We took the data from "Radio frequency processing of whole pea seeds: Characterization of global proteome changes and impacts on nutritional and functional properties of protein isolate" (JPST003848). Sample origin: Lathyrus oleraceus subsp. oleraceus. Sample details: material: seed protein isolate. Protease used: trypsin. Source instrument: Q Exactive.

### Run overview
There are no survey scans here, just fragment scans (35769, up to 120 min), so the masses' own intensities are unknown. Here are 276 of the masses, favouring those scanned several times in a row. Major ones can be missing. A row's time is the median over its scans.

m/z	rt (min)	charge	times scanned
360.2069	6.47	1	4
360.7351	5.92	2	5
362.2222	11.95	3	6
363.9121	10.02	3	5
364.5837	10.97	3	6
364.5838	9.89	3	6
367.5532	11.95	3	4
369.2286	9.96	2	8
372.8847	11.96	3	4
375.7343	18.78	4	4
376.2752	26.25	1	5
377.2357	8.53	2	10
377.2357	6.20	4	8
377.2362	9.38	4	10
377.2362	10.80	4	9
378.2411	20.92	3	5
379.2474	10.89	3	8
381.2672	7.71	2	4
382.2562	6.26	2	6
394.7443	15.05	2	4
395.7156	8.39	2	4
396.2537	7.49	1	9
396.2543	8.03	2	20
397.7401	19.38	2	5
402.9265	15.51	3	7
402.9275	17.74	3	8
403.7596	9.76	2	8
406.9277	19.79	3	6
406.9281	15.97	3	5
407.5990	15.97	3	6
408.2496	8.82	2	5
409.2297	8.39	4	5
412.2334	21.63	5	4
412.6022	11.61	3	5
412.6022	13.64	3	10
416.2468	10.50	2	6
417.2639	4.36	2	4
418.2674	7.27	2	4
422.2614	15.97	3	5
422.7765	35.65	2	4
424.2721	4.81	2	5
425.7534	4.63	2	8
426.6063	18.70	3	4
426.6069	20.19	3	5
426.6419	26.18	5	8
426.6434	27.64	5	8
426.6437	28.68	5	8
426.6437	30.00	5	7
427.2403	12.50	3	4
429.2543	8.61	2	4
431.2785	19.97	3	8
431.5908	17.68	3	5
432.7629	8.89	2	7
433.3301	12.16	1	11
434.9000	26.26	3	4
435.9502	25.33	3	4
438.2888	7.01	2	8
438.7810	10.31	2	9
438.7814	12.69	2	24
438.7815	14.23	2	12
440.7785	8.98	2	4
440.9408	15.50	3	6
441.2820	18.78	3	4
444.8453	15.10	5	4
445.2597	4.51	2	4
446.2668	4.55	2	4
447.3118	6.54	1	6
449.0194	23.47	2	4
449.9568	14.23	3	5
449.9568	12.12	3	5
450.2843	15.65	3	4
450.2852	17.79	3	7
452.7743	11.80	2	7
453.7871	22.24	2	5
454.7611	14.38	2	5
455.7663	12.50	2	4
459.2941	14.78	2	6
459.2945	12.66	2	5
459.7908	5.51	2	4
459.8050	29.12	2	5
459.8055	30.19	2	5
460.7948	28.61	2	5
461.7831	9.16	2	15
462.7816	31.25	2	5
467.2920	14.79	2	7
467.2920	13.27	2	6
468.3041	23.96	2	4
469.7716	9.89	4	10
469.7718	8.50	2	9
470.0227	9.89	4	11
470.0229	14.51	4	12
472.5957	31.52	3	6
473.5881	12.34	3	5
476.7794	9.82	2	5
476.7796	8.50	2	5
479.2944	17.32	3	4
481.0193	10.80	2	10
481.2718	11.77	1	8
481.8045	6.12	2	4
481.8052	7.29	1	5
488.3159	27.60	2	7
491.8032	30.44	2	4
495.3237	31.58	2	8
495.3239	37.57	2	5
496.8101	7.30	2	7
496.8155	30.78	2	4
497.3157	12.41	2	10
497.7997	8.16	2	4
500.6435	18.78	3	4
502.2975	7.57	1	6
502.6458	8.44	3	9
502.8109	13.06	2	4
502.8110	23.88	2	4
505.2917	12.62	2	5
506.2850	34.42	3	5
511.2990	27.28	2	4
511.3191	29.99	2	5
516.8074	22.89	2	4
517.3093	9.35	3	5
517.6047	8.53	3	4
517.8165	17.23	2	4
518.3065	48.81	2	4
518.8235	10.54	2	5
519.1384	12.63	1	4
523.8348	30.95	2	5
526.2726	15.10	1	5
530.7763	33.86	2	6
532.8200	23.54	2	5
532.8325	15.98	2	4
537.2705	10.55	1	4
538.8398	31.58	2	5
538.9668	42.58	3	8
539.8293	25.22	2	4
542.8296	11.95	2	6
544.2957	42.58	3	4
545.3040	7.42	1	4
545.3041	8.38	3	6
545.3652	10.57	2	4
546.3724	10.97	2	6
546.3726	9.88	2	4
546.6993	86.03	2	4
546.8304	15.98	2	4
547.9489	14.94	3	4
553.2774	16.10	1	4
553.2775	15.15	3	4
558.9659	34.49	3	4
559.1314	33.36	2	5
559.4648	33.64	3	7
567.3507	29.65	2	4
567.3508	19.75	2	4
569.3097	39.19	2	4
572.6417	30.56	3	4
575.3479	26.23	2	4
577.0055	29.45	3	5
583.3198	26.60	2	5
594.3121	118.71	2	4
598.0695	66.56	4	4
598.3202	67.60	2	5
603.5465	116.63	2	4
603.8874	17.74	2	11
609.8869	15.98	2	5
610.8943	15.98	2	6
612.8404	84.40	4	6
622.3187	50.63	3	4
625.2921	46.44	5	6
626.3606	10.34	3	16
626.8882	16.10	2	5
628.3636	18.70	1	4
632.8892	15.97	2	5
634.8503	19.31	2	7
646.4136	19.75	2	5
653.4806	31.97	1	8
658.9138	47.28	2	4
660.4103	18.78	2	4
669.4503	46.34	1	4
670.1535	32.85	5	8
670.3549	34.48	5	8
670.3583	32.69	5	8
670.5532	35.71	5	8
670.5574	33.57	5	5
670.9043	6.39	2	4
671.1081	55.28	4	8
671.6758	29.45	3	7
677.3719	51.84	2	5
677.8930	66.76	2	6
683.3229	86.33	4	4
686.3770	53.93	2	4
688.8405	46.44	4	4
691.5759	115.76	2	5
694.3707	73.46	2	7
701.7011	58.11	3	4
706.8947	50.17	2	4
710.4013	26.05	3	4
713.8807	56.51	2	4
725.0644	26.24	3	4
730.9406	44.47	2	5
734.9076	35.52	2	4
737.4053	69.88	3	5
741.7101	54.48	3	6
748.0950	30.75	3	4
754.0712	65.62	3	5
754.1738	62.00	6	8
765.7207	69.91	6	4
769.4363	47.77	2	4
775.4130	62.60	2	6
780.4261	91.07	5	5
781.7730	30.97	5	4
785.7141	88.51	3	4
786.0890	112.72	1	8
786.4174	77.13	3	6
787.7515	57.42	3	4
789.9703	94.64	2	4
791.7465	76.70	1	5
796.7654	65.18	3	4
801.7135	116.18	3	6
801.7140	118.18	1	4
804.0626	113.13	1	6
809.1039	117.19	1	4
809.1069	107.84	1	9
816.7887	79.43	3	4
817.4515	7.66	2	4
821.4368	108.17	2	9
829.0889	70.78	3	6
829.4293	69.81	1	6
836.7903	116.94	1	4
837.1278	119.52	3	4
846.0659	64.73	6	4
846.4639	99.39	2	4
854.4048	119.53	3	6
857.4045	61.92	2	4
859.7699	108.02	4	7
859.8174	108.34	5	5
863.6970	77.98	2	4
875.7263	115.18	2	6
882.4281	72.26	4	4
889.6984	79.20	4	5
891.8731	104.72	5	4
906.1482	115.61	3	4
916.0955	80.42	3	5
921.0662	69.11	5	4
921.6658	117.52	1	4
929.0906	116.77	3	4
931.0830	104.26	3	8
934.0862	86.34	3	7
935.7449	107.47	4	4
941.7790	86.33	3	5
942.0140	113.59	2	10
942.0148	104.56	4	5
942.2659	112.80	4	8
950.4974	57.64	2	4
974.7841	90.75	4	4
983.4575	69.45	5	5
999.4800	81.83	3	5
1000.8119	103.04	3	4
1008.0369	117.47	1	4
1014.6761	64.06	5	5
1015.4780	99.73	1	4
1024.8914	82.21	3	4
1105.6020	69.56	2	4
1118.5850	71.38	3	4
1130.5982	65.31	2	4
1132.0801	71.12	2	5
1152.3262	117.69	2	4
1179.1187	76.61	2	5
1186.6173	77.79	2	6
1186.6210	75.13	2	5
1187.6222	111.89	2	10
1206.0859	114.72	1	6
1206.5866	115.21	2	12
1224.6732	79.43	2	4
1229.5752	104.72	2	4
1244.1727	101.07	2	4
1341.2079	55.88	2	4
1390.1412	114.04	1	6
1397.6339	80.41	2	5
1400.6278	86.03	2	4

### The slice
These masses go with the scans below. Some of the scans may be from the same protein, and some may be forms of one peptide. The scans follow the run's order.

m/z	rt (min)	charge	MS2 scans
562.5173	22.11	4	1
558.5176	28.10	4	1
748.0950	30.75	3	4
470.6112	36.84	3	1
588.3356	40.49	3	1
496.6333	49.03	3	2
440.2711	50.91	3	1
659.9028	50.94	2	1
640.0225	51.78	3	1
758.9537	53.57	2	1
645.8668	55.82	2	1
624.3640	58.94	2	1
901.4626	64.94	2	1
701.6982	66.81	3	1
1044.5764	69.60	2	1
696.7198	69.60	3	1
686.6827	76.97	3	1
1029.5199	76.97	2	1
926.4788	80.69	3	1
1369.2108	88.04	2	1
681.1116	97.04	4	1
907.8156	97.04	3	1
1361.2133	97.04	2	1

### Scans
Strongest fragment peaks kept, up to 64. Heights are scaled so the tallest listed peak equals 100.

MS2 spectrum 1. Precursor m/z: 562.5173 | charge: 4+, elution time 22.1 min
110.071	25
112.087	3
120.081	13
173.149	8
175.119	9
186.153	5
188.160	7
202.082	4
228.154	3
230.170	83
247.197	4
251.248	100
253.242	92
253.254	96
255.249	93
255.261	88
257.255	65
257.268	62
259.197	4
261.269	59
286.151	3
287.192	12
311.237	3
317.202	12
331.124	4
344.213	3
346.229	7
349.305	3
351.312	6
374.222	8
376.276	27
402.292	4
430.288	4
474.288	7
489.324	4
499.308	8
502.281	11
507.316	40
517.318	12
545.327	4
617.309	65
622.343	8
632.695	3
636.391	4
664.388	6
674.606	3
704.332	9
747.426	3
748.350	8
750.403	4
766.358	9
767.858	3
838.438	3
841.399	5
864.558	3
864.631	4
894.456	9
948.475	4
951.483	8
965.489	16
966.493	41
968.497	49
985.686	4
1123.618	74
Plausible peptides:
1) [+229.1629]-SISFM[+15.9949]QSNEHHSNEAQR (confidence 90%)
What each peak is: 110.071 [Imm-H], 112.087 [Imm-R-NH3], 120.081 [Imm-F], 175.119 [y1+], 230.170 [tag ion], 286.151 [y2-NH3+], 317.202 [b1+], 374.222 [y3+], 402.292 [a2+], 430.288 [b2+], 489.324 [a3+], 499.308 [b3-H2O+], 517.318 [b3+], 617.309 [y5+], 636.391 [a4+], 664.388 [b4+], 704.332 [y6+], 747.426 [b5-CH4SO+], 841.399 [y7+]

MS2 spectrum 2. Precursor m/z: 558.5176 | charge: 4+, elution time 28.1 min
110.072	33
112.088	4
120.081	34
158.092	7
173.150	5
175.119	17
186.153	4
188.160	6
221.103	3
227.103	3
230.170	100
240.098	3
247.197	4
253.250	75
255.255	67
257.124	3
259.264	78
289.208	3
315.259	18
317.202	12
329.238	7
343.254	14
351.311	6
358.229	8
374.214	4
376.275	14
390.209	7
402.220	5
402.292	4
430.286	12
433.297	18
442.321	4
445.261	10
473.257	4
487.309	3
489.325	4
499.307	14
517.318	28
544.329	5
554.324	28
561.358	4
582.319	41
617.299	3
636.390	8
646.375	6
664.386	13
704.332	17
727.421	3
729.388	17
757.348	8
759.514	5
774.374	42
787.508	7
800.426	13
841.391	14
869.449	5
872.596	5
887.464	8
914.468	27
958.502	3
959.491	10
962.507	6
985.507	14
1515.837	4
Relative to scan 1, this peptide measures about 16.00 Da lighter. Recurring here: that scan's b2+, b3+, b4+, y1+, y3+, y5+, y6+ and y7+.
Plausible peptides:
1) [+229.1629]-SISFMQSNEHHSNEAQR (confidence 99%)
What each peak is: 110.072 [Imm-H], 112.088 [Imm-R-NH3], 120.081 [Imm-F], 158.092 [y1-NH3+], 175.119 [y1+], 230.170 [tag ion], 289.208 [a1+], 317.202 [b1+], 374.214 [y3+], 402.292 [a2+], 430.286 [b2+], 489.325 [a3+], 499.307 [b3-H2O+], 517.318 [b3+], 617.299 [y5+], 636.390 [a4+], 646.375 [b4-H2O+], 664.386 [b4+], 704.332 [y6+], 841.391 [y7+]

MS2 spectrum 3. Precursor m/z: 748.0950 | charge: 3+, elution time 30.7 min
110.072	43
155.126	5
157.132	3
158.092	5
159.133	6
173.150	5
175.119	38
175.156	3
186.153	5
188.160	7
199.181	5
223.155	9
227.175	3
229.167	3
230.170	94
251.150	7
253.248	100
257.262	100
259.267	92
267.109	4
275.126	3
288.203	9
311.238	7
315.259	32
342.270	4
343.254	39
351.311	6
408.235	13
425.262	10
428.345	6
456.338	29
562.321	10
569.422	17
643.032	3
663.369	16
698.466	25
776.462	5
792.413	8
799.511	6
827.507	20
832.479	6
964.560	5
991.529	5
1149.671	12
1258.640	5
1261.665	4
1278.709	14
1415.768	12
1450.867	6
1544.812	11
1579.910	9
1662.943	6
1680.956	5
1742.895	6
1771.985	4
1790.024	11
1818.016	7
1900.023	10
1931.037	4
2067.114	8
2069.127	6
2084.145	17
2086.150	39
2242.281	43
Plausible peptides: unidentified

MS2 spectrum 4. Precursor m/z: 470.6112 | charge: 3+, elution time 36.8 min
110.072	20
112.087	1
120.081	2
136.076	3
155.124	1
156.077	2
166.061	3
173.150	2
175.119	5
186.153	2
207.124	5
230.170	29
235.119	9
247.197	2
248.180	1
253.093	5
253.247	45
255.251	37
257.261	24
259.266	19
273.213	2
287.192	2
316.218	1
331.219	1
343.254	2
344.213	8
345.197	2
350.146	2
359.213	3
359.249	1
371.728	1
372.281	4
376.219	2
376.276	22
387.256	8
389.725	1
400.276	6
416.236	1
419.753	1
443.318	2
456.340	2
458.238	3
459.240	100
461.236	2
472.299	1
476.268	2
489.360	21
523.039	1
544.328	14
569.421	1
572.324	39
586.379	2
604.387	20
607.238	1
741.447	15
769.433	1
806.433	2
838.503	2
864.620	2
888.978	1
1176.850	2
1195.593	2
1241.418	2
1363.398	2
Plausible peptides:
1) [+229.1629]-NDIPHDLK[+229.1629] (confidence 99%)
What each peak is: 110.072 [Imm-H], 207.124 [int. PH-CO], 230.170 [tag ion], 235.119 [int. PH], 253.093 [int. HD], 316.218 [a1+], 344.213 [b1+], 350.146 [int. PHD], 359.249 [y1-NH3+], 376.276 [y1+], 419.753 [y5++], 459.240 [b2+], 461.236 [b6++], 489.360 [y2+], 544.328 [a3+], 572.324 [b3+], 586.379 [y3-H2O+], 604.387 [y3+], 741.447 [y4+], 806.433 [b5+], 838.503 [y5+]

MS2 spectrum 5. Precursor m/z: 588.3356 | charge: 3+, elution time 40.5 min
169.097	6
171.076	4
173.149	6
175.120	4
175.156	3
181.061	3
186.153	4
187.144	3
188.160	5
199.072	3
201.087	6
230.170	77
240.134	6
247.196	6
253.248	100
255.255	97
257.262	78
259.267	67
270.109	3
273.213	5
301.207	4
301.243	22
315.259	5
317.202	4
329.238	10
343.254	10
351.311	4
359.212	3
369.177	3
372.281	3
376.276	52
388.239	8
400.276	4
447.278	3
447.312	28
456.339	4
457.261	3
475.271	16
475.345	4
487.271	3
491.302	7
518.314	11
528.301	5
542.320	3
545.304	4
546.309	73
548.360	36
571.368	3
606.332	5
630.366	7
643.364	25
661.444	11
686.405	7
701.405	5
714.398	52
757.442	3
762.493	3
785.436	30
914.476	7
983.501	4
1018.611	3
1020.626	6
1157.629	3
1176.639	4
Plausible peptides:
1) [+229.1629]-ASSAPAAESTLTAK[+229.1629] (confidence 99%)
What each peak is: 230.170 [tag ion], 240.134 [int. APA], 273.213 [a1+], 301.207 [b1+], 369.177 [int. PAAE], 376.276 [y1+], 388.239 [b2+], 447.278 [a3+], 447.312 [y2+], 457.261 [b3-H2O+], 475.271 [b3+], 518.314 [a4+], 528.301 [b4-H2O+], 546.309 [b4+], 548.360 [y3+], 643.364 [b5+], 661.444 [y4+], 686.405 [a6+], 714.398 [b6+], 757.442 [a7+], 762.493 [y5+], 785.436 [b7+], 914.476 [b8+], 983.501 [b9-H2O+]

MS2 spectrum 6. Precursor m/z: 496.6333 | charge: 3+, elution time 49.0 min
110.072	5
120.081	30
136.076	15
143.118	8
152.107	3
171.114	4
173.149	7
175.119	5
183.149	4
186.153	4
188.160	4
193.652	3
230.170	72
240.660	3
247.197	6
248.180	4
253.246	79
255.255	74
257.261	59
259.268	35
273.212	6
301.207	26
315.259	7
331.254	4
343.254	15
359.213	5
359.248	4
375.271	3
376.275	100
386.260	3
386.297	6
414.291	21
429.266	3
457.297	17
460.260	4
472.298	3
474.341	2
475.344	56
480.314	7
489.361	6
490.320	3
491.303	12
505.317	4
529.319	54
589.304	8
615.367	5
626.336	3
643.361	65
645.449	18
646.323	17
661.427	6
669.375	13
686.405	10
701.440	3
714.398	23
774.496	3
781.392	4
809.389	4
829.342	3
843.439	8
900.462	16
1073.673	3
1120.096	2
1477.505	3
Plausible peptides:
1) [+229.1629]-AIDNAEGLVK[+229.1629] (confidence 99%)
What each peak is: 143.118 [int. GL-CO], 171.114 [int. GL], 230.170 [tag ion], 273.212 [a1+], 301.207 [b1+], 359.248 [y1-NH3+], 376.275 [y1+], 386.297 [a2+], 414.291 [b2+], 475.344 [y2+], 529.319 [b3+], 615.367 [a4+], 626.336 [b4-NH3+], 643.361 [b4+], 645.449 [y4+], 686.405 [a5+], 714.398 [b5+], 774.496 [y5+], 843.439 [b6+], 900.462 [b7+]

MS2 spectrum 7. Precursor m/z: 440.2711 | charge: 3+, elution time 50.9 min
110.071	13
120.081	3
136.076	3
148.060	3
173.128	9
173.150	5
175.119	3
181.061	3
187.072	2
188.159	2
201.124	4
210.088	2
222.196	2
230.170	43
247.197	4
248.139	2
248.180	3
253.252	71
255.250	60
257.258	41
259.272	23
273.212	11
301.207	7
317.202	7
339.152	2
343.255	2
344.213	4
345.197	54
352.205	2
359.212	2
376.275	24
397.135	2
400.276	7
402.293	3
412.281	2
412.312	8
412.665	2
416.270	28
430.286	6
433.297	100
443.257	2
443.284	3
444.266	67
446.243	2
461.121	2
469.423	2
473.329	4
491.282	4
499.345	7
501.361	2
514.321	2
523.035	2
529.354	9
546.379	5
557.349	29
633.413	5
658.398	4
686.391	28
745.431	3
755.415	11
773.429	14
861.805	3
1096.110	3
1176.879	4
Plausible peptides:
1) [+229.1629]-DVIESIGK[+229.1629] (confidence 99%)
What each peak is: 173.128 [int. SI-CO], 201.124 [int. SI], 230.170 [tag ion], 317.202 [a1+], 345.197 [b1+], 376.275 [y1+], 416.270 [a2+], 433.297 [y2+], 444.266 [b2+], 529.354 [a3+], 546.379 [y3+], 557.349 [b3+], 633.413 [y4+], 658.398 [a4+], 686.391 [b4+], 745.431 [y5-NH3+], 755.415 [b5-H2O+], 773.429 [b5+]

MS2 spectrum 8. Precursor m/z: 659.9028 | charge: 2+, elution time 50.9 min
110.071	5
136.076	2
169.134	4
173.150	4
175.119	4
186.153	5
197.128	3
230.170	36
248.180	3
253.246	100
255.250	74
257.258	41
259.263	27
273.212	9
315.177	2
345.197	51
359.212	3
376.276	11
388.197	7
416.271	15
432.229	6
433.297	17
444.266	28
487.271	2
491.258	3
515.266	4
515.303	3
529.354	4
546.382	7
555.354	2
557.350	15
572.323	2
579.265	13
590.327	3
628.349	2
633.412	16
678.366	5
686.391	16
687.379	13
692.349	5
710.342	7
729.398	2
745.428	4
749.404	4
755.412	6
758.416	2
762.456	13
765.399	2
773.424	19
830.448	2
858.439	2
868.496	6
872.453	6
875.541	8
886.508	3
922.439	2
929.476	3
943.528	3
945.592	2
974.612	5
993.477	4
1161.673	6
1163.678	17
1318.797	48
Same neutral mass as scan 7, at another charge and at about the same time. Shared peaks include scan 7's b2+, b3+, b4+, b5+, y1+, y2+, y3+ and y4+.
Plausible peptides:
1) [+229.1629]-DVIESIGK[+229.1629] (confidence 99%)
What each peak is: 230.170 [tag ion], 345.197 [b1+], 376.276 [y1+], 416.271 [a2+], 433.297 [y2+], 444.266 [b2+], 529.354 [a3+], 546.382 [y3+], 557.350 [b3+], 633.412 [y4+], 686.391 [b4+], 745.428 [y5-NH3+], 755.412 [b5-H2O+], 762.456 [y5+], 773.424 [b5+], 868.496 [b6-H2O+], 875.541 [y6+], 886.508 [b6+], 943.528 [b7+], 974.612 [y7+], 1318.797 [parent+]
Likely interfering peptide: [+229.1629]-DSM[+15.9949]ITEALNAPVSTQR, 3+, precursor 660.01. Ions: 175.119 [y1+], 432.229 [b2+], 491.258 [y4+], 579.265 [b3+], 590.327 [y5+], 687.379 [y6+], 692.349 [b4+], 758.416 [y7+], 872.453 [y8+], 922.439 [b6+], 993.477 [b7+]

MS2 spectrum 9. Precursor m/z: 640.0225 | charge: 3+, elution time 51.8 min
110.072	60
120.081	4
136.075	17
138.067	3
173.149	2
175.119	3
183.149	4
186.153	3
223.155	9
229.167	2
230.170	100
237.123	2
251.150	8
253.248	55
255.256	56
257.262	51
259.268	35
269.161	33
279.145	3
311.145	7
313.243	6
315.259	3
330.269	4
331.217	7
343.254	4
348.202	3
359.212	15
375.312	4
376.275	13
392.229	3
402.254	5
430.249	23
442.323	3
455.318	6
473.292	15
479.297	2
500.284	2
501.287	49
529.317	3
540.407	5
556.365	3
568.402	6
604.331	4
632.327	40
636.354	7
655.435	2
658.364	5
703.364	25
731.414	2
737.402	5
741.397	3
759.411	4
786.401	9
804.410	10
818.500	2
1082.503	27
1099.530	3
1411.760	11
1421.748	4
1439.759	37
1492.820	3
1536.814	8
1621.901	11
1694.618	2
Plausible peptides:
1) [+229.1629]-EAAMATYDK[+229.1629]PIHI (confidence 99%)
What each peak is: 110.072 [Imm-H], 136.075 [Imm-Y], 230.170 [tag ion], 251.150 [y2-H2O+], 269.161 [y2+], 331.217 [a1+], 348.202 [int. PIH], 359.212 [b1+], 402.254 [a2+], 430.249 [b2+], 455.318 [int. K[+229.1629]P], 473.292 [a3+], 479.297 [y4+], 501.287 [b3+], 568.402 [int. K[+229.1629]PI], 604.331 [a4+], 632.327 [b4+], 636.354 [int. YDK[+229.1629]], 703.364 [b5+], 737.402 [int. TYDK[+229.1629]], 786.401 [b6-H2O+], 804.410 [b6+], 1082.503 [b8+], 1411.760 [a9+], 1421.748 [b9-H2O+], 1439.759 [b9+], 1536.814 [b10+]

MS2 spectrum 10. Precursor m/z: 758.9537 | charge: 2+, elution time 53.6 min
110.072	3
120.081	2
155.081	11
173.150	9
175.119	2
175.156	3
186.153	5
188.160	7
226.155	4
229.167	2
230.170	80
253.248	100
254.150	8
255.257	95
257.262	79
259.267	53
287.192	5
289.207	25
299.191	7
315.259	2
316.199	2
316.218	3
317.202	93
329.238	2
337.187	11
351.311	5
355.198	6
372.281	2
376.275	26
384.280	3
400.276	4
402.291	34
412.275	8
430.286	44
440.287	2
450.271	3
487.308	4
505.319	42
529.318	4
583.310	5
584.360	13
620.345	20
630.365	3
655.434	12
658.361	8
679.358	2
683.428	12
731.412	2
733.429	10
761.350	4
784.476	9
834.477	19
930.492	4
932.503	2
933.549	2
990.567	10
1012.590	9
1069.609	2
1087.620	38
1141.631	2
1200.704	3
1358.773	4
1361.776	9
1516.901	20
Plausible peptides:
1) [+229.1629]-SLPGVTIDEK[+229.1629] (confidence 99%)
What each peak is: 155.081 [int. PG], 230.170 [tag ion], 254.150 [int. PGV], 289.207 [a1+], 317.202 [b1+], 355.198 [int. PGVT], 376.275 [y1+], 402.291 [a2+], 412.275 [b2-H2O+], 430.286 [b2+], 487.308 [y2-H2O+], 505.319 [y2+], 583.310 [int. PGVTID], 584.360 [b4+], 620.345 [y3+], 655.434 [a5+], 683.428 [b5+], 733.429 [y4+], 784.476 [b6+], 834.477 [y5+], 933.549 [y6+], 990.567 [y7+], 1012.590 [b8+], 1069.609 [y8-H2O+], 1087.620 [y8+], 1141.631 [b9+], 1200.704 [y9+], 1516.901 [parent+]

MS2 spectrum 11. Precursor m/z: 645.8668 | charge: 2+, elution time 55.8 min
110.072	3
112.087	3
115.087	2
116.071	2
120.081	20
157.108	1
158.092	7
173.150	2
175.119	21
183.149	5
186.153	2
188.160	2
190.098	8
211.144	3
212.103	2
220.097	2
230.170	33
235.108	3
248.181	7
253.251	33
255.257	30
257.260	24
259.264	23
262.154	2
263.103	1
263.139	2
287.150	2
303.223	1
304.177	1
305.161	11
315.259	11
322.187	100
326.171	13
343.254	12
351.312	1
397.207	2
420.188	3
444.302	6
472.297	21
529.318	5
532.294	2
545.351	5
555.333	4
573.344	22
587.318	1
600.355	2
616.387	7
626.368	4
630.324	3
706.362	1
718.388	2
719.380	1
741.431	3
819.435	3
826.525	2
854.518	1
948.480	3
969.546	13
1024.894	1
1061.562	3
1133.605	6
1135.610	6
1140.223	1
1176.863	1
Plausible peptides:
1) [+229.1629]-LETAPIDFR (confidence 99%)
What each peak is: 112.087 [Imm-R-NH3], 120.081 [Imm-F], 157.108 [y1-H2O+], 158.092 [y1-NH3+], 175.119 [y1+], 183.149 [int. PI-CO], 211.144 [int. PI], 230.170 [tag ion], 235.108 [int. DF-CO], 263.103 [int. DF], 304.177 [y2-H2O+], 305.161 [y2-NH3+], 315.259 [a1+], 322.187 [y2+], 326.171 [int. PID], 343.254 [b1+], 397.207 [int. APID], 420.188 [y3-NH3+], 444.302 [a2+], 472.297 [b2+], 545.351 [a3+], 555.333 [b3-H2O+], 573.344 [b3+], 626.368 [b4-H2O+], 630.324 [y5-NH3+], 718.388 [y6+], 741.431 [b5+], 819.435 [y7+], 826.525 [a6+], 854.518 [b6+], 948.480 [y8+], 969.546 [b7+]

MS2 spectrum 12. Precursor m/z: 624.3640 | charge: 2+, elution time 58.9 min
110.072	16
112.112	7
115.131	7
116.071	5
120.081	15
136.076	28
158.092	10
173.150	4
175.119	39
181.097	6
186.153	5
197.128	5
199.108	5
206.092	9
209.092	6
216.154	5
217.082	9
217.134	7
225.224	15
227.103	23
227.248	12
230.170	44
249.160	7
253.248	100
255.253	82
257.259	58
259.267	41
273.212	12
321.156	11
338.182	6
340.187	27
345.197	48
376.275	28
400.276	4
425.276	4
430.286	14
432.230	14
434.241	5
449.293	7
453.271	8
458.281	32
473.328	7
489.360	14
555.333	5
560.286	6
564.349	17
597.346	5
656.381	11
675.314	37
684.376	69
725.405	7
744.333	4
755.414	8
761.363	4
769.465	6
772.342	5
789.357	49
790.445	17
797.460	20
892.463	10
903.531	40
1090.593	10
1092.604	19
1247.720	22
Plausible peptides:
1) [+229.1629]-DLPEILYR (confidence 99%)
What each peak is: 136.076 [Imm-Y], 158.092 [y1-NH3+], 175.119 [y1+], 230.170 [tag ion], 321.156 [y2-NH3+], 338.182 [y2+], 340.187 [int. LPE], 345.197 [b1+], 430.286 [a2+], 434.241 [y3-NH3+], 453.271 [int. LPEI], 458.281 [b2+], 555.333 [b3+], 564.349 [y4+], 656.381 [a4+], 684.376 [b4+], 769.465 [a5+], 790.445 [y6+], 797.460 [b5+], 903.531 [y7+], 1247.720 [parent+]

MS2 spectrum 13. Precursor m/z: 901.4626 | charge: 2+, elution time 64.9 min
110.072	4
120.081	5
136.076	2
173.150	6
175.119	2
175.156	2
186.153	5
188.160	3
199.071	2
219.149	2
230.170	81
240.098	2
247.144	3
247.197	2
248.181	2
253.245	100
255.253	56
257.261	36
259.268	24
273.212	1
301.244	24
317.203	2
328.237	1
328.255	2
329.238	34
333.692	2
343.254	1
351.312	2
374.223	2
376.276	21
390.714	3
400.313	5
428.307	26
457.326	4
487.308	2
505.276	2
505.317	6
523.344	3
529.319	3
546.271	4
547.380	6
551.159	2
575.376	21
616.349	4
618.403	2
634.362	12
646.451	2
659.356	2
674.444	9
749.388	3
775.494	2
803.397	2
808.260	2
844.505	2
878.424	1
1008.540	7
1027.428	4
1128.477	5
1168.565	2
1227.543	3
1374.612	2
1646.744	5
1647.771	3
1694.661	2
Plausible peptides:
1) [+229.1629]-VVFVTC[+45.9877]EDEEK[+229.1629] (confidence 90%)
What each peak is: 120.081 [Imm-F], 230.170 [tag ion], 301.244 [a1+], 329.238 [b1+], 376.276 [y1+], 400.313 [a2+], 428.307 [b2+], 487.308 [y2-H2O+], 505.317 [y2+], 547.380 [a3+], 575.376 [b3+], 616.349 [y3-H2O+], 634.362 [y3+], 646.451 [a4+], 674.444 [b4+], 749.388 [y4+], 775.494 [b5+], 878.424 [y5+], 1027.428 [y6+], 1128.477 [y7+], 1168.565 [b8+], 1227.543 [y8+], 1374.612 [y9+]

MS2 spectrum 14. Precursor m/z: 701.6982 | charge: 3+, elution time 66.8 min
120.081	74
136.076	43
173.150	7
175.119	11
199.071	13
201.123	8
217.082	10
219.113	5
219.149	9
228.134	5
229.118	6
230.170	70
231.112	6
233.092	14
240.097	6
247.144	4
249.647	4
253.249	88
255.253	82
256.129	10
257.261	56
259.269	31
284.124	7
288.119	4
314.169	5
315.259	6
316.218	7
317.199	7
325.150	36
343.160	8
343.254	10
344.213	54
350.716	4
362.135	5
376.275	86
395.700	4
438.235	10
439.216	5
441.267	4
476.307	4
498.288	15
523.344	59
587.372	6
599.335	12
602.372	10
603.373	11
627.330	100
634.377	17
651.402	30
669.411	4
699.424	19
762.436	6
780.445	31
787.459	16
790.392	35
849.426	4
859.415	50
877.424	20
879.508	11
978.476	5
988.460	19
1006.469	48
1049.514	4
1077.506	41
Plausible peptides:
1) [+229.1629]-NPGEYSEAFVEQFK[+229.1629] (confidence 99%)
What each peak is: 120.081 [Imm-F], 136.076 [Imm-Y], 199.071 [int. SE-H2O], 201.123 [int. VE-CO], 217.082 [int. SE], 219.113 [int. AF], 219.149 [int. FV-CO], 229.118 [int. VE], 230.170 [tag ion], 247.144 [int. FV], 284.124 [int. PGE], 288.119 [int. SEA], 316.218 [a1+], 344.213 [b1+], 376.275 [y1+], 441.267 [b2+], 498.288 [b3+], 523.344 [y2+], 599.335 [a4+], 627.330 [b4+], 634.377 [y3-NH3+], 651.402 [y3+], 762.436 [y4-H2O+], 780.445 [y4+], 790.392 [b5+], 849.426 [a6+], 859.415 [b6-H2O+], 877.424 [b6+], 879.508 [y5+], 978.476 [a7+], 988.460 [b7-H2O+], 1006.469 [b7+], 1049.514 [a8+], 1077.506 [b8+]

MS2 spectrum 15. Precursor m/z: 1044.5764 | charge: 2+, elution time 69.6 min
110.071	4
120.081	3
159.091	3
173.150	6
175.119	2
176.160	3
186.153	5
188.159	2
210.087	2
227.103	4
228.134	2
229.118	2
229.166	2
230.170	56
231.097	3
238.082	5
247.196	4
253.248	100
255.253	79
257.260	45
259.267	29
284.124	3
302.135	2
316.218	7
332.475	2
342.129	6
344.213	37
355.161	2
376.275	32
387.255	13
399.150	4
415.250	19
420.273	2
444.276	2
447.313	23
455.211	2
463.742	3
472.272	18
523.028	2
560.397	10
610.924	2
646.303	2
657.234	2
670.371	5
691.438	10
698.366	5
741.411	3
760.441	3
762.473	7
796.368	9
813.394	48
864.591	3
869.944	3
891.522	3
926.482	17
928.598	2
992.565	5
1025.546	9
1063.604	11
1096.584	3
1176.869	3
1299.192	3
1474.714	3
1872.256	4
Plausible peptides:
1) [+229.1629]-NAGPEDLVATEAMLAK[+229.1629] (confidence 99%)
What each peak is: 227.103 [int. PE], 229.118 [int. DL], 230.170 [tag ion], 231.097 [int. TE], 284.124 [int. GPE], 302.135 [int. ATE], 316.218 [a1+], 342.129 [int. PED], 344.213 [b1+], 355.161 [int. AGPE], 376.275 [y1+], 387.255 [a2+], 399.150 [int. GPED], 415.250 [b2+], 444.276 [a3+], 447.313 [y2+], 455.211 [int. PEDL], 472.272 [b3+], 560.397 [y3+], 670.371 [a5+], 691.438 [y4+], 698.366 [b5+], 762.473 [y5+], 796.368 [b6-NH3+], 813.394 [b6+], 891.522 [y6+], 926.482 [b7+], 992.565 [y7+], 1025.546 [b8+], 1063.604 [y8+], 1096.584 [b9+]

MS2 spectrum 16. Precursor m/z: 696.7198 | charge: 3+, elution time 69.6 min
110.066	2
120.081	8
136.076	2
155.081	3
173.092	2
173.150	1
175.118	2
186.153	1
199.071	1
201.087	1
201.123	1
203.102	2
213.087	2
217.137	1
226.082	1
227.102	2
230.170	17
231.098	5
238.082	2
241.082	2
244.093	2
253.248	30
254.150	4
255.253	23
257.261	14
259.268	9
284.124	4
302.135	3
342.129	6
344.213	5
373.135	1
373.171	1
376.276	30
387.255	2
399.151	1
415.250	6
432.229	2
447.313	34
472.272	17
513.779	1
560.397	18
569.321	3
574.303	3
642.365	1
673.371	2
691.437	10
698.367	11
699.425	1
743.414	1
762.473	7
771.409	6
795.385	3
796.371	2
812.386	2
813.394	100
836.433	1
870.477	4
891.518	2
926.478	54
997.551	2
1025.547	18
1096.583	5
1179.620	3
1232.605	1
The same neutral mass as scan 15, at another charge and at about the same time. Shared peaks include that scan's b8+, b9+, y1+, y2+, y3+, y4+, y5+ and y6+.
Plausible peptides:
1) [+229.1629]-NAGPEDLVATEAMLAK[+229.1629] (confidence 99%)
What each peak is: 155.081 [int. GP], 173.092 [int. AT], 201.087 [int. EA], 203.102 [int. TE-CO], 213.087 [int. TE-H2O], 227.102 [int. PE], 230.170 [tag ion], 231.098 [int. TE], 284.124 [int. GPE], 302.135 [int. ATE], 342.129 [int. PED], 344.213 [b1+], 373.171 [int. ATEA], 376.276 [y1+], 387.255 [a2+], 399.151 [int. GPED], 415.250 [b2+], 447.313 [y2+], 472.272 [b3+], 560.397 [y3+], 569.321 [b4+], 691.437 [y4+], 698.367 [b5+], 762.473 [y5+], 795.385 [b6-H2O+], 796.371 [b6-NH3+], 813.394 [b6+], 891.518 [y6+], 926.478 [b7+], 997.551 [a8+], 1025.547 [b8+], 1096.583 [b9+], 1179.620 [b10-H2O+]

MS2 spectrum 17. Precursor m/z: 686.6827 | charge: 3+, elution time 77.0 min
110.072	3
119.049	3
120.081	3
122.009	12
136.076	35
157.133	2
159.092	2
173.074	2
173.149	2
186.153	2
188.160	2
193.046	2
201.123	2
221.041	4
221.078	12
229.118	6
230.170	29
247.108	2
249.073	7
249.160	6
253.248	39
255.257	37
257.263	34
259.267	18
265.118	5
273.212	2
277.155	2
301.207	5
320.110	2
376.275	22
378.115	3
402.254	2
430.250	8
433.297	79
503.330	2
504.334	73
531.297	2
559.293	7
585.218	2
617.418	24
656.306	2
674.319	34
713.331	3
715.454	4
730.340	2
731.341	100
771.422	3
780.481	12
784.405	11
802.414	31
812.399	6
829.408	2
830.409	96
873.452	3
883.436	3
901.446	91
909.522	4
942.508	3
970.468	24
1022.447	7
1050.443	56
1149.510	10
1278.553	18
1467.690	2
Plausible peptides:
1) [+229.1629]-AEEDGVAC[+45.9877]VEYLAGK[+229.1629] (confidence 90%)
What each peak is: 136.076 [Imm-Y], 193.046 [int. AC[+45.9877]-CO], 201.123 [int. VE-CO], 221.041 [int. AC[+45.9877]], 221.078 [int. C[+45.9877]V-CO], 229.118 [int. VE], 230.170 [tag ion], 249.073 [int. C[+45.9877]V], 249.160 [int. YL-CO], 273.212 [a1+], 277.155 [int. YL], 301.207 [b1+], 320.110 [int. VAC[+45.9877]], 376.275 [y1+], 378.115 [int. C[+45.9877]VE], 402.254 [a2+], 430.250 [b2+], 433.297 [y2+], 504.334 [y3+], 531.297 [a3+], 559.293 [b3+], 617.418 [y4+], 656.306 [b4-H2O+], 674.319 [b4+], 713.331 [b5-H2O+], 731.341 [b5+], 780.481 [y5+], 802.414 [a6+], 812.399 [b6-H2O+], 830.409 [b6+], 873.452 [a7+], 883.436 [b7-H2O+], 901.446 [b7+], 909.522 [y6+], 1022.447 [a8+], 1050.443 [b8+], 1149.510 [b9+], 1278.553 [b10+]

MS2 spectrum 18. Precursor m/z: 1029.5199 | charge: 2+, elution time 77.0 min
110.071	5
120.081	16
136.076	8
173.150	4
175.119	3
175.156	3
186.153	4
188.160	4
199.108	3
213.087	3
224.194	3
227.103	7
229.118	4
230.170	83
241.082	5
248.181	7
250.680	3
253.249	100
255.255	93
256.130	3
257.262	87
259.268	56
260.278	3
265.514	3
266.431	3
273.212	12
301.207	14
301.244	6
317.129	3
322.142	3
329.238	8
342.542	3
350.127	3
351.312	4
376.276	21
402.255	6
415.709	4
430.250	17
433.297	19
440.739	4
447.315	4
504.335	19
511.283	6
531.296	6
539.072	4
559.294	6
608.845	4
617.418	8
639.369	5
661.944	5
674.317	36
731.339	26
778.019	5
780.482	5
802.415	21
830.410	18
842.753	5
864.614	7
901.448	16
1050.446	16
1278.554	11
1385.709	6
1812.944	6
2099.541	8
Same neutral mass as scan 17, at another charge and at about the same time. Shared peaks include that scan's b7+, b8+, b10+, y1+, y2+, y3+, y4+ and y5+.
Plausible peptides:
1) [+229.1629]-AEEDGVAC[+45.9877]VEYLAGK[+229.1629] (confidence 90%)
What each peak is: 136.076 [Imm-Y], 230.170 [tag ion], 273.212 [a1+], 301.207 [b1+], 376.276 [y1+], 402.255 [a2+], 430.250 [b2+], 433.297 [y2+], 504.335 [y3+], 531.296 [a3+], 559.294 [b3+], 617.418 [y4+], 674.317 [b4+], 731.339 [b5+], 780.482 [y5+], 802.415 [a6+], 830.410 [b6+], 901.448 [b7+], 1050.446 [b8+], 1278.554 [b10+]

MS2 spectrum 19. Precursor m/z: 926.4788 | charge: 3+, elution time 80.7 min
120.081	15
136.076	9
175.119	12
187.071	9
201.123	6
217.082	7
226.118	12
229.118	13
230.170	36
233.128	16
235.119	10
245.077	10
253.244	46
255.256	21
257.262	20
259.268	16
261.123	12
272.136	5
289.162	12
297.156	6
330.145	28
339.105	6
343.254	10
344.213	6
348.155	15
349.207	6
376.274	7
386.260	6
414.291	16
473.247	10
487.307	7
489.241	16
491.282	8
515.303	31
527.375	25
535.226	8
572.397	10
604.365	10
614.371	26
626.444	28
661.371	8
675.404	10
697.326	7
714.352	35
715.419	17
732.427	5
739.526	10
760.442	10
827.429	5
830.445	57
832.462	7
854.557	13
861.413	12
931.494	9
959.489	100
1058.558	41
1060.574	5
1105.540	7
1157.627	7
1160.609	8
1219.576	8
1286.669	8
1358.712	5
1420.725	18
Plausible peptides:
1) [+229.1629]-GVEVTDEVVEAPYSIVFPQAENR (confidence 99%)
What each peak is: 120.081 [Imm-F], 136.076 [Imm-Y], 175.119 [y1+], 201.123 [int. VT], 217.082 [int. TD], 226.118 [int. PQ], 229.118 [int. VE], 230.170 [tag ion], 233.128 [int. PY-CO], 245.077 [int. DE], 261.123 [int. PY], 272.136 [y2-NH3+], 289.162 [y2+], 297.156 [int. PQA], 330.145 [int. PYS-H2O], 348.155 [int. PYS], 386.260 [b2+], 487.307 [a3+], 489.241 [y4+], 515.303 [b3+], 614.371 [b4+], 697.326 [y6-NH3+], 714.352 [y6+], 715.419 [b5+], 830.445 [b6+], 931.494 [a7+], 959.489 [b7+], 1058.558 [b8+], 1157.627 [b9+], 1160.609 [y10+], 1286.669 [b10+], 1420.725 [y12+]

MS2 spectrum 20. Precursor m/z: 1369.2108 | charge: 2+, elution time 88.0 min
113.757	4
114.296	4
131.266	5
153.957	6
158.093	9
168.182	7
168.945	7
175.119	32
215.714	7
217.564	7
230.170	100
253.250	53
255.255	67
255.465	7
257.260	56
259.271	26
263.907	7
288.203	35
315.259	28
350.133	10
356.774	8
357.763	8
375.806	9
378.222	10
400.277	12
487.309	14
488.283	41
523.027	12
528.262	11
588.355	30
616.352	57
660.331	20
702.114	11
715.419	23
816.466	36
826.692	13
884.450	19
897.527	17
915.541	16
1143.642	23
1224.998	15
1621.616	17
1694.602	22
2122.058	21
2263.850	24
Plausible peptides:
1) [+229.1629]-IGSEVTVVEFASEIVPTM[+15.9949]DAEIR (confidence 90%)
What each peak is: 158.093 [y1-NH3+], 175.119 [y1+], 230.170 [tag ion], 288.203 [y2+], 315.259 [a1+], 400.277 [b2+], 487.309 [b3+], 488.283 [y4+], 588.355 [a4+], 616.352 [b4+], 715.419 [b5+], 816.466 [b6+], 884.450 [y8-CH4SO+], 897.527 [b7-H2O+], 915.541 [b7+], 1143.642 [b9+], 2122.058 [y19+]

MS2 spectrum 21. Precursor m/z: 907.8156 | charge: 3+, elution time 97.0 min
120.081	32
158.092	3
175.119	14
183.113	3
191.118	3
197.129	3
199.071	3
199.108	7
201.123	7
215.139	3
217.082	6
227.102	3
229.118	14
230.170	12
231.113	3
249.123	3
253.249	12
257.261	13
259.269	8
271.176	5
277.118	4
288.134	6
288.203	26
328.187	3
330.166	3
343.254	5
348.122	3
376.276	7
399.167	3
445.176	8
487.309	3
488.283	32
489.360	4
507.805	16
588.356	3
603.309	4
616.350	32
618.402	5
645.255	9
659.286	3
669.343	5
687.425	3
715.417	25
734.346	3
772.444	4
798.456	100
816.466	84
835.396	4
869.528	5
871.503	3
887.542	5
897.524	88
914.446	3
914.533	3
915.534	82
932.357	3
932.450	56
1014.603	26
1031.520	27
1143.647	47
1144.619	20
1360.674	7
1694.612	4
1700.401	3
Compared with scan 20, this peptide measures about 15.98 Da lighter. Recurring here: scan 20's b4+, b5+, b6+, b7+, b9+, y1+, y2+ and y4+.
Plausible peptides:
1) [+229.1629]-IGSEVTVVEFASEIVPTMDAEIR (confidence 99%)
What each peak is: 120.081 [Imm-F], 158.092 [y1-NH3+], 175.119 [y1+], 183.113 [int. VT-H2O], 197.129 [int. VP], 199.071 [int. SE-H2O], 199.108 [int. PT], 201.123 [int. VT], 217.082 [int. SE], 229.118 [int. EV], 230.170 [tag ion], 249.123 [int. EF-CO], 271.176 [y2-NH3+], 277.118 [int. EF], 288.203 [y2+], 328.187 [int. VVE], 330.166 [int. EVT], 343.254 [b1+], 348.122 [int. TMD], 445.176 [int. PTMD], 487.309 [b3+], 488.283 [y4+], 588.356 [a4+], 603.309 [y5+], 616.350 [b4+], 645.255 [int. PTMDAE], 687.425 [a5+], 715.417 [b5+], 734.346 [y6+], 798.456 [b6-H2O+], 816.466 [b6+], 835.396 [y7+], 887.542 [a7+], 897.524 [b7-H2O+], 914.446 [y8-H2O+], 915.534 [b7+], 932.450 [y8+], 1014.603 [b8+], 1031.520 [y9+], 1143.647 [b9+], 1360.674 [y12+]

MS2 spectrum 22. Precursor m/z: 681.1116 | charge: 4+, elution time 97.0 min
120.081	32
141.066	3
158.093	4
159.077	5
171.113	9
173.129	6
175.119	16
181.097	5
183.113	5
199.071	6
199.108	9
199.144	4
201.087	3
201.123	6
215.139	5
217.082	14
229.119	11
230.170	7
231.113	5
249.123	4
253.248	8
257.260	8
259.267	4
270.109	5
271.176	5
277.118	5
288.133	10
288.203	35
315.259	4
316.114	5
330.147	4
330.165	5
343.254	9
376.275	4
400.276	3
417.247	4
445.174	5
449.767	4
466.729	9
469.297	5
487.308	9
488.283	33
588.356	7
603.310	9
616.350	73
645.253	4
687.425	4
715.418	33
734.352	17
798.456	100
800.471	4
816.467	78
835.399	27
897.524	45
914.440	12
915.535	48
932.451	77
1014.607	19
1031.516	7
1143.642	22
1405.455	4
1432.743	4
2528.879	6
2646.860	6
Same neutral mass as scan 21, in a different charge state and at about the same time. The peaks in common include that scan's y1+, y2+, y4+, y5+, y6+, y7+, y8+ and y9+.
Plausible peptides:
1) [+229.1629]-IGSEVTVVEFASEIVPTMDAEIR (confidence 99%)
What each peak is: 120.081 [Imm-F], 141.066 [int. AS-H2O], 158.093 [y1-NH3+], 159.077 [int. AS], 171.113 [int. PT-CO], 173.129 [int. VT-CO], 175.119 [y1+], 181.097 [int. PT-H2O], 183.113 [int. VT-H2O], 199.071 [int. SE-H2O], 199.108 [int. PT], 199.144 [int. VV], 201.087 [int. AE], 201.123 [int. VT], 217.082 [int. SE], 229.119 [int. EV], 230.170 [tag ion], 249.123 [int. EF-CO], 271.176 [y2-NH3+], 277.118 [int. EF], 288.203 [y2+], 315.259 [a1+], 316.114 [int. DAE], 330.147 [int. PTM], 330.165 [int. EVT], 343.254 [b1+], 400.276 [b2+], 417.247 [y3+], 445.174 [int. PTMD], 466.729 [y8++], 469.297 [b3-H2O+], 487.308 [b3+], 488.283 [y4+], 588.356 [a4+], 603.310 [y5+], 616.350 [b4+], 645.253 [int. PTMDAE], 687.425 [a5+], 715.418 [b5+], 734.352 [y6+], 798.456 [b6-H2O+], 816.467 [b6+], 835.399 [y7+], 897.524 [b7-H2O+], 914.440 [y8-H2O+], 915.535 [b7+], 932.451 [y8+], 1014.607 [b8+], 1031.516 [y9+], 1143.642 [b9+]

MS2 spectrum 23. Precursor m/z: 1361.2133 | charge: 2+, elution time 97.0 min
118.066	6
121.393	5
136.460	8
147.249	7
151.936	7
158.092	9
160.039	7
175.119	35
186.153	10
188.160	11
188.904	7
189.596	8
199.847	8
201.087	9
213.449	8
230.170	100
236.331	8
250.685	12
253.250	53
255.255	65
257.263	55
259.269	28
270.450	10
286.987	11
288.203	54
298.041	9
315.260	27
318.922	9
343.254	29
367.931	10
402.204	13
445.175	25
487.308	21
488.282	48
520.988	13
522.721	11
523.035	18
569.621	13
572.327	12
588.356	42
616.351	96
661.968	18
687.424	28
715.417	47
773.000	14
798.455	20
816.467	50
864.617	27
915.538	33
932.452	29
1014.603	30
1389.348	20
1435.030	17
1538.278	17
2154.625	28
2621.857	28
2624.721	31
Same neutral mass as scan 22, at another charge and at about the same time. Shared peaks include scan 22's b5+, b6+, b7+, b8+, y1+, y2+, y4+ and y8+.
Plausible peptides:
1) [+229.1629]-IGSEVTVVEFASEIVPTMDAEIR (confidence 99%)
What each peak is: 158.092 [y1-NH3+], 175.119 [y1+], 230.170 [tag ion], 288.203 [y2+], 315.260 [a1+], 343.254 [b1+], 445.175 [int. PTMD], 487.308 [b3+], 488.282 [y4+], 588.356 [a4+], 616.351 [b4+], 687.424 [a5+], 715.417 [b5+], 798.455 [b6-H2O+], 816.467 [b6+], 915.538 [b7+], 932.452 [y8+], 1014.603 [b8+]

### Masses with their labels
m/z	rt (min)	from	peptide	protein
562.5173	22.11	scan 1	[+229.1629]-SISFM[+15.9949]QSNEHHSNEAQR	CBM20 domain-containing protein (A0A9D4WIK2)
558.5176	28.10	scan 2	[+229.1629]-SISFMQSNEHHSNEAQR	CBM20 domain-containing protein (A0A9D4WIK2)
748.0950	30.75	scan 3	no label	-
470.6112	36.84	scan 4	[+229.1629]-NDIPHDLK[+229.1629]	CBM20 domain-containing protein (A0A9D4WIK2)
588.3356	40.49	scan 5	[+229.1629]-ASSAPAAESTLTAK[+229.1629]	ARGF
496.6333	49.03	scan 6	[+229.1629]-AIDNAEGLVK[+229.1629]	LPD
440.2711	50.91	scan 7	[+229.1629]-DVIESIGK[+229.1629]	CBM20 domain-containing protein (A0A9D4WIK2)
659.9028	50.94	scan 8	[+229.1629]-DVIESIGK[+229.1629]	CBM20 domain-containing protein (A0A9D4WIK2)
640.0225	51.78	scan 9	[+229.1629]-EAAMATYDK[+229.1629]PIHI	LPD
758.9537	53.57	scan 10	[+229.1629]-SLPGVTIDEK[+229.1629]	LPD
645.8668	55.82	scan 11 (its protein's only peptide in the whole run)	[+229.1629]-LETAPIDFR	Cytochrome c oxidase subunit 6b-1 (A0A9D4YBY6) (rests on one peptide)
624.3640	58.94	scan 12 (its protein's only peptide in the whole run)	[+229.1629]-DLPEILYR	Plant/T31B5-30 protein (A0A9D5BCE7) (rests on one peptide)
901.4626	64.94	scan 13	[+229.1629]-VVFVTC[+45.9877]EDEEK[+229.1629]	CBM20 domain-containing protein (A0A9D4WIK2)
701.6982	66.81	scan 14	[+229.1629]-NPGEYSEAFVEQFK[+229.1629]	CBM20 domain-containing protein (A0A9D4WIK2)
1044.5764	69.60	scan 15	[+229.1629]-NAGPEDLVATEAMLAK[+229.1629]	CBM20 domain-containing protein (A0A9D4WIK2)
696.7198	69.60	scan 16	[+229.1629]-NAGPEDLVATEAMLAK[+229.1629]	CBM20 domain-containing protein (A0A9D4WIK2)
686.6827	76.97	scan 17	[+229.1629]-AEEDGVAC[+45.9877]VEYLAGK[+229.1629]	LPD
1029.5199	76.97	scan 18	[+229.1629]-AEEDGVAC[+45.9877]VEYLAGK[+229.1629]	LPD
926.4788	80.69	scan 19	[+229.1629]-GVEVTDEVVEAPYSIVFPQAENR	ARGF
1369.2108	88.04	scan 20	[+229.1629]-IGSEVTVVEFASEIVPTM[+15.9949]DAEIR	LPD
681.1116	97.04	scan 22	[+229.1629]-IGSEVTVVEFASEIVPTMDAEIR	LPD
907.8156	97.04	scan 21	[+229.1629]-IGSEVTVVEFASEIVPTMDAEIR	LPD
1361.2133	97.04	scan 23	[+229.1629]-IGSEVTVVEFASEIVPTMDAEIR	LPD

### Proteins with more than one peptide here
- Scans 1, 2, 4, 7, 8, 13, 14, 15 and 16: 6 peptides of CBM20 domain-containing protein (KIW84_066600, A0A9D4WIK2). These scans cover residues 213-229, 363-370, 384-399, 403-416, 764-774 and 944-951 of its 1172 residues.
- Scans 5 and 19: 2 peptides of Ornithine carbamoyltransferase, chloroplastic (ARGF, Q43814). These scans cover residues 54-67 and 339-361 of its 375 residues.
- Scans 6, 9, 10, 17, 18, 20, 21, 22 and 23: 5 peptides of Dihydrolipoyl dehydrogenase, mitochondrial (LPD, P31023). These scans cover residues 184-193, 230-252, 359-373, 424-433 and 489-501 of its 501 residues.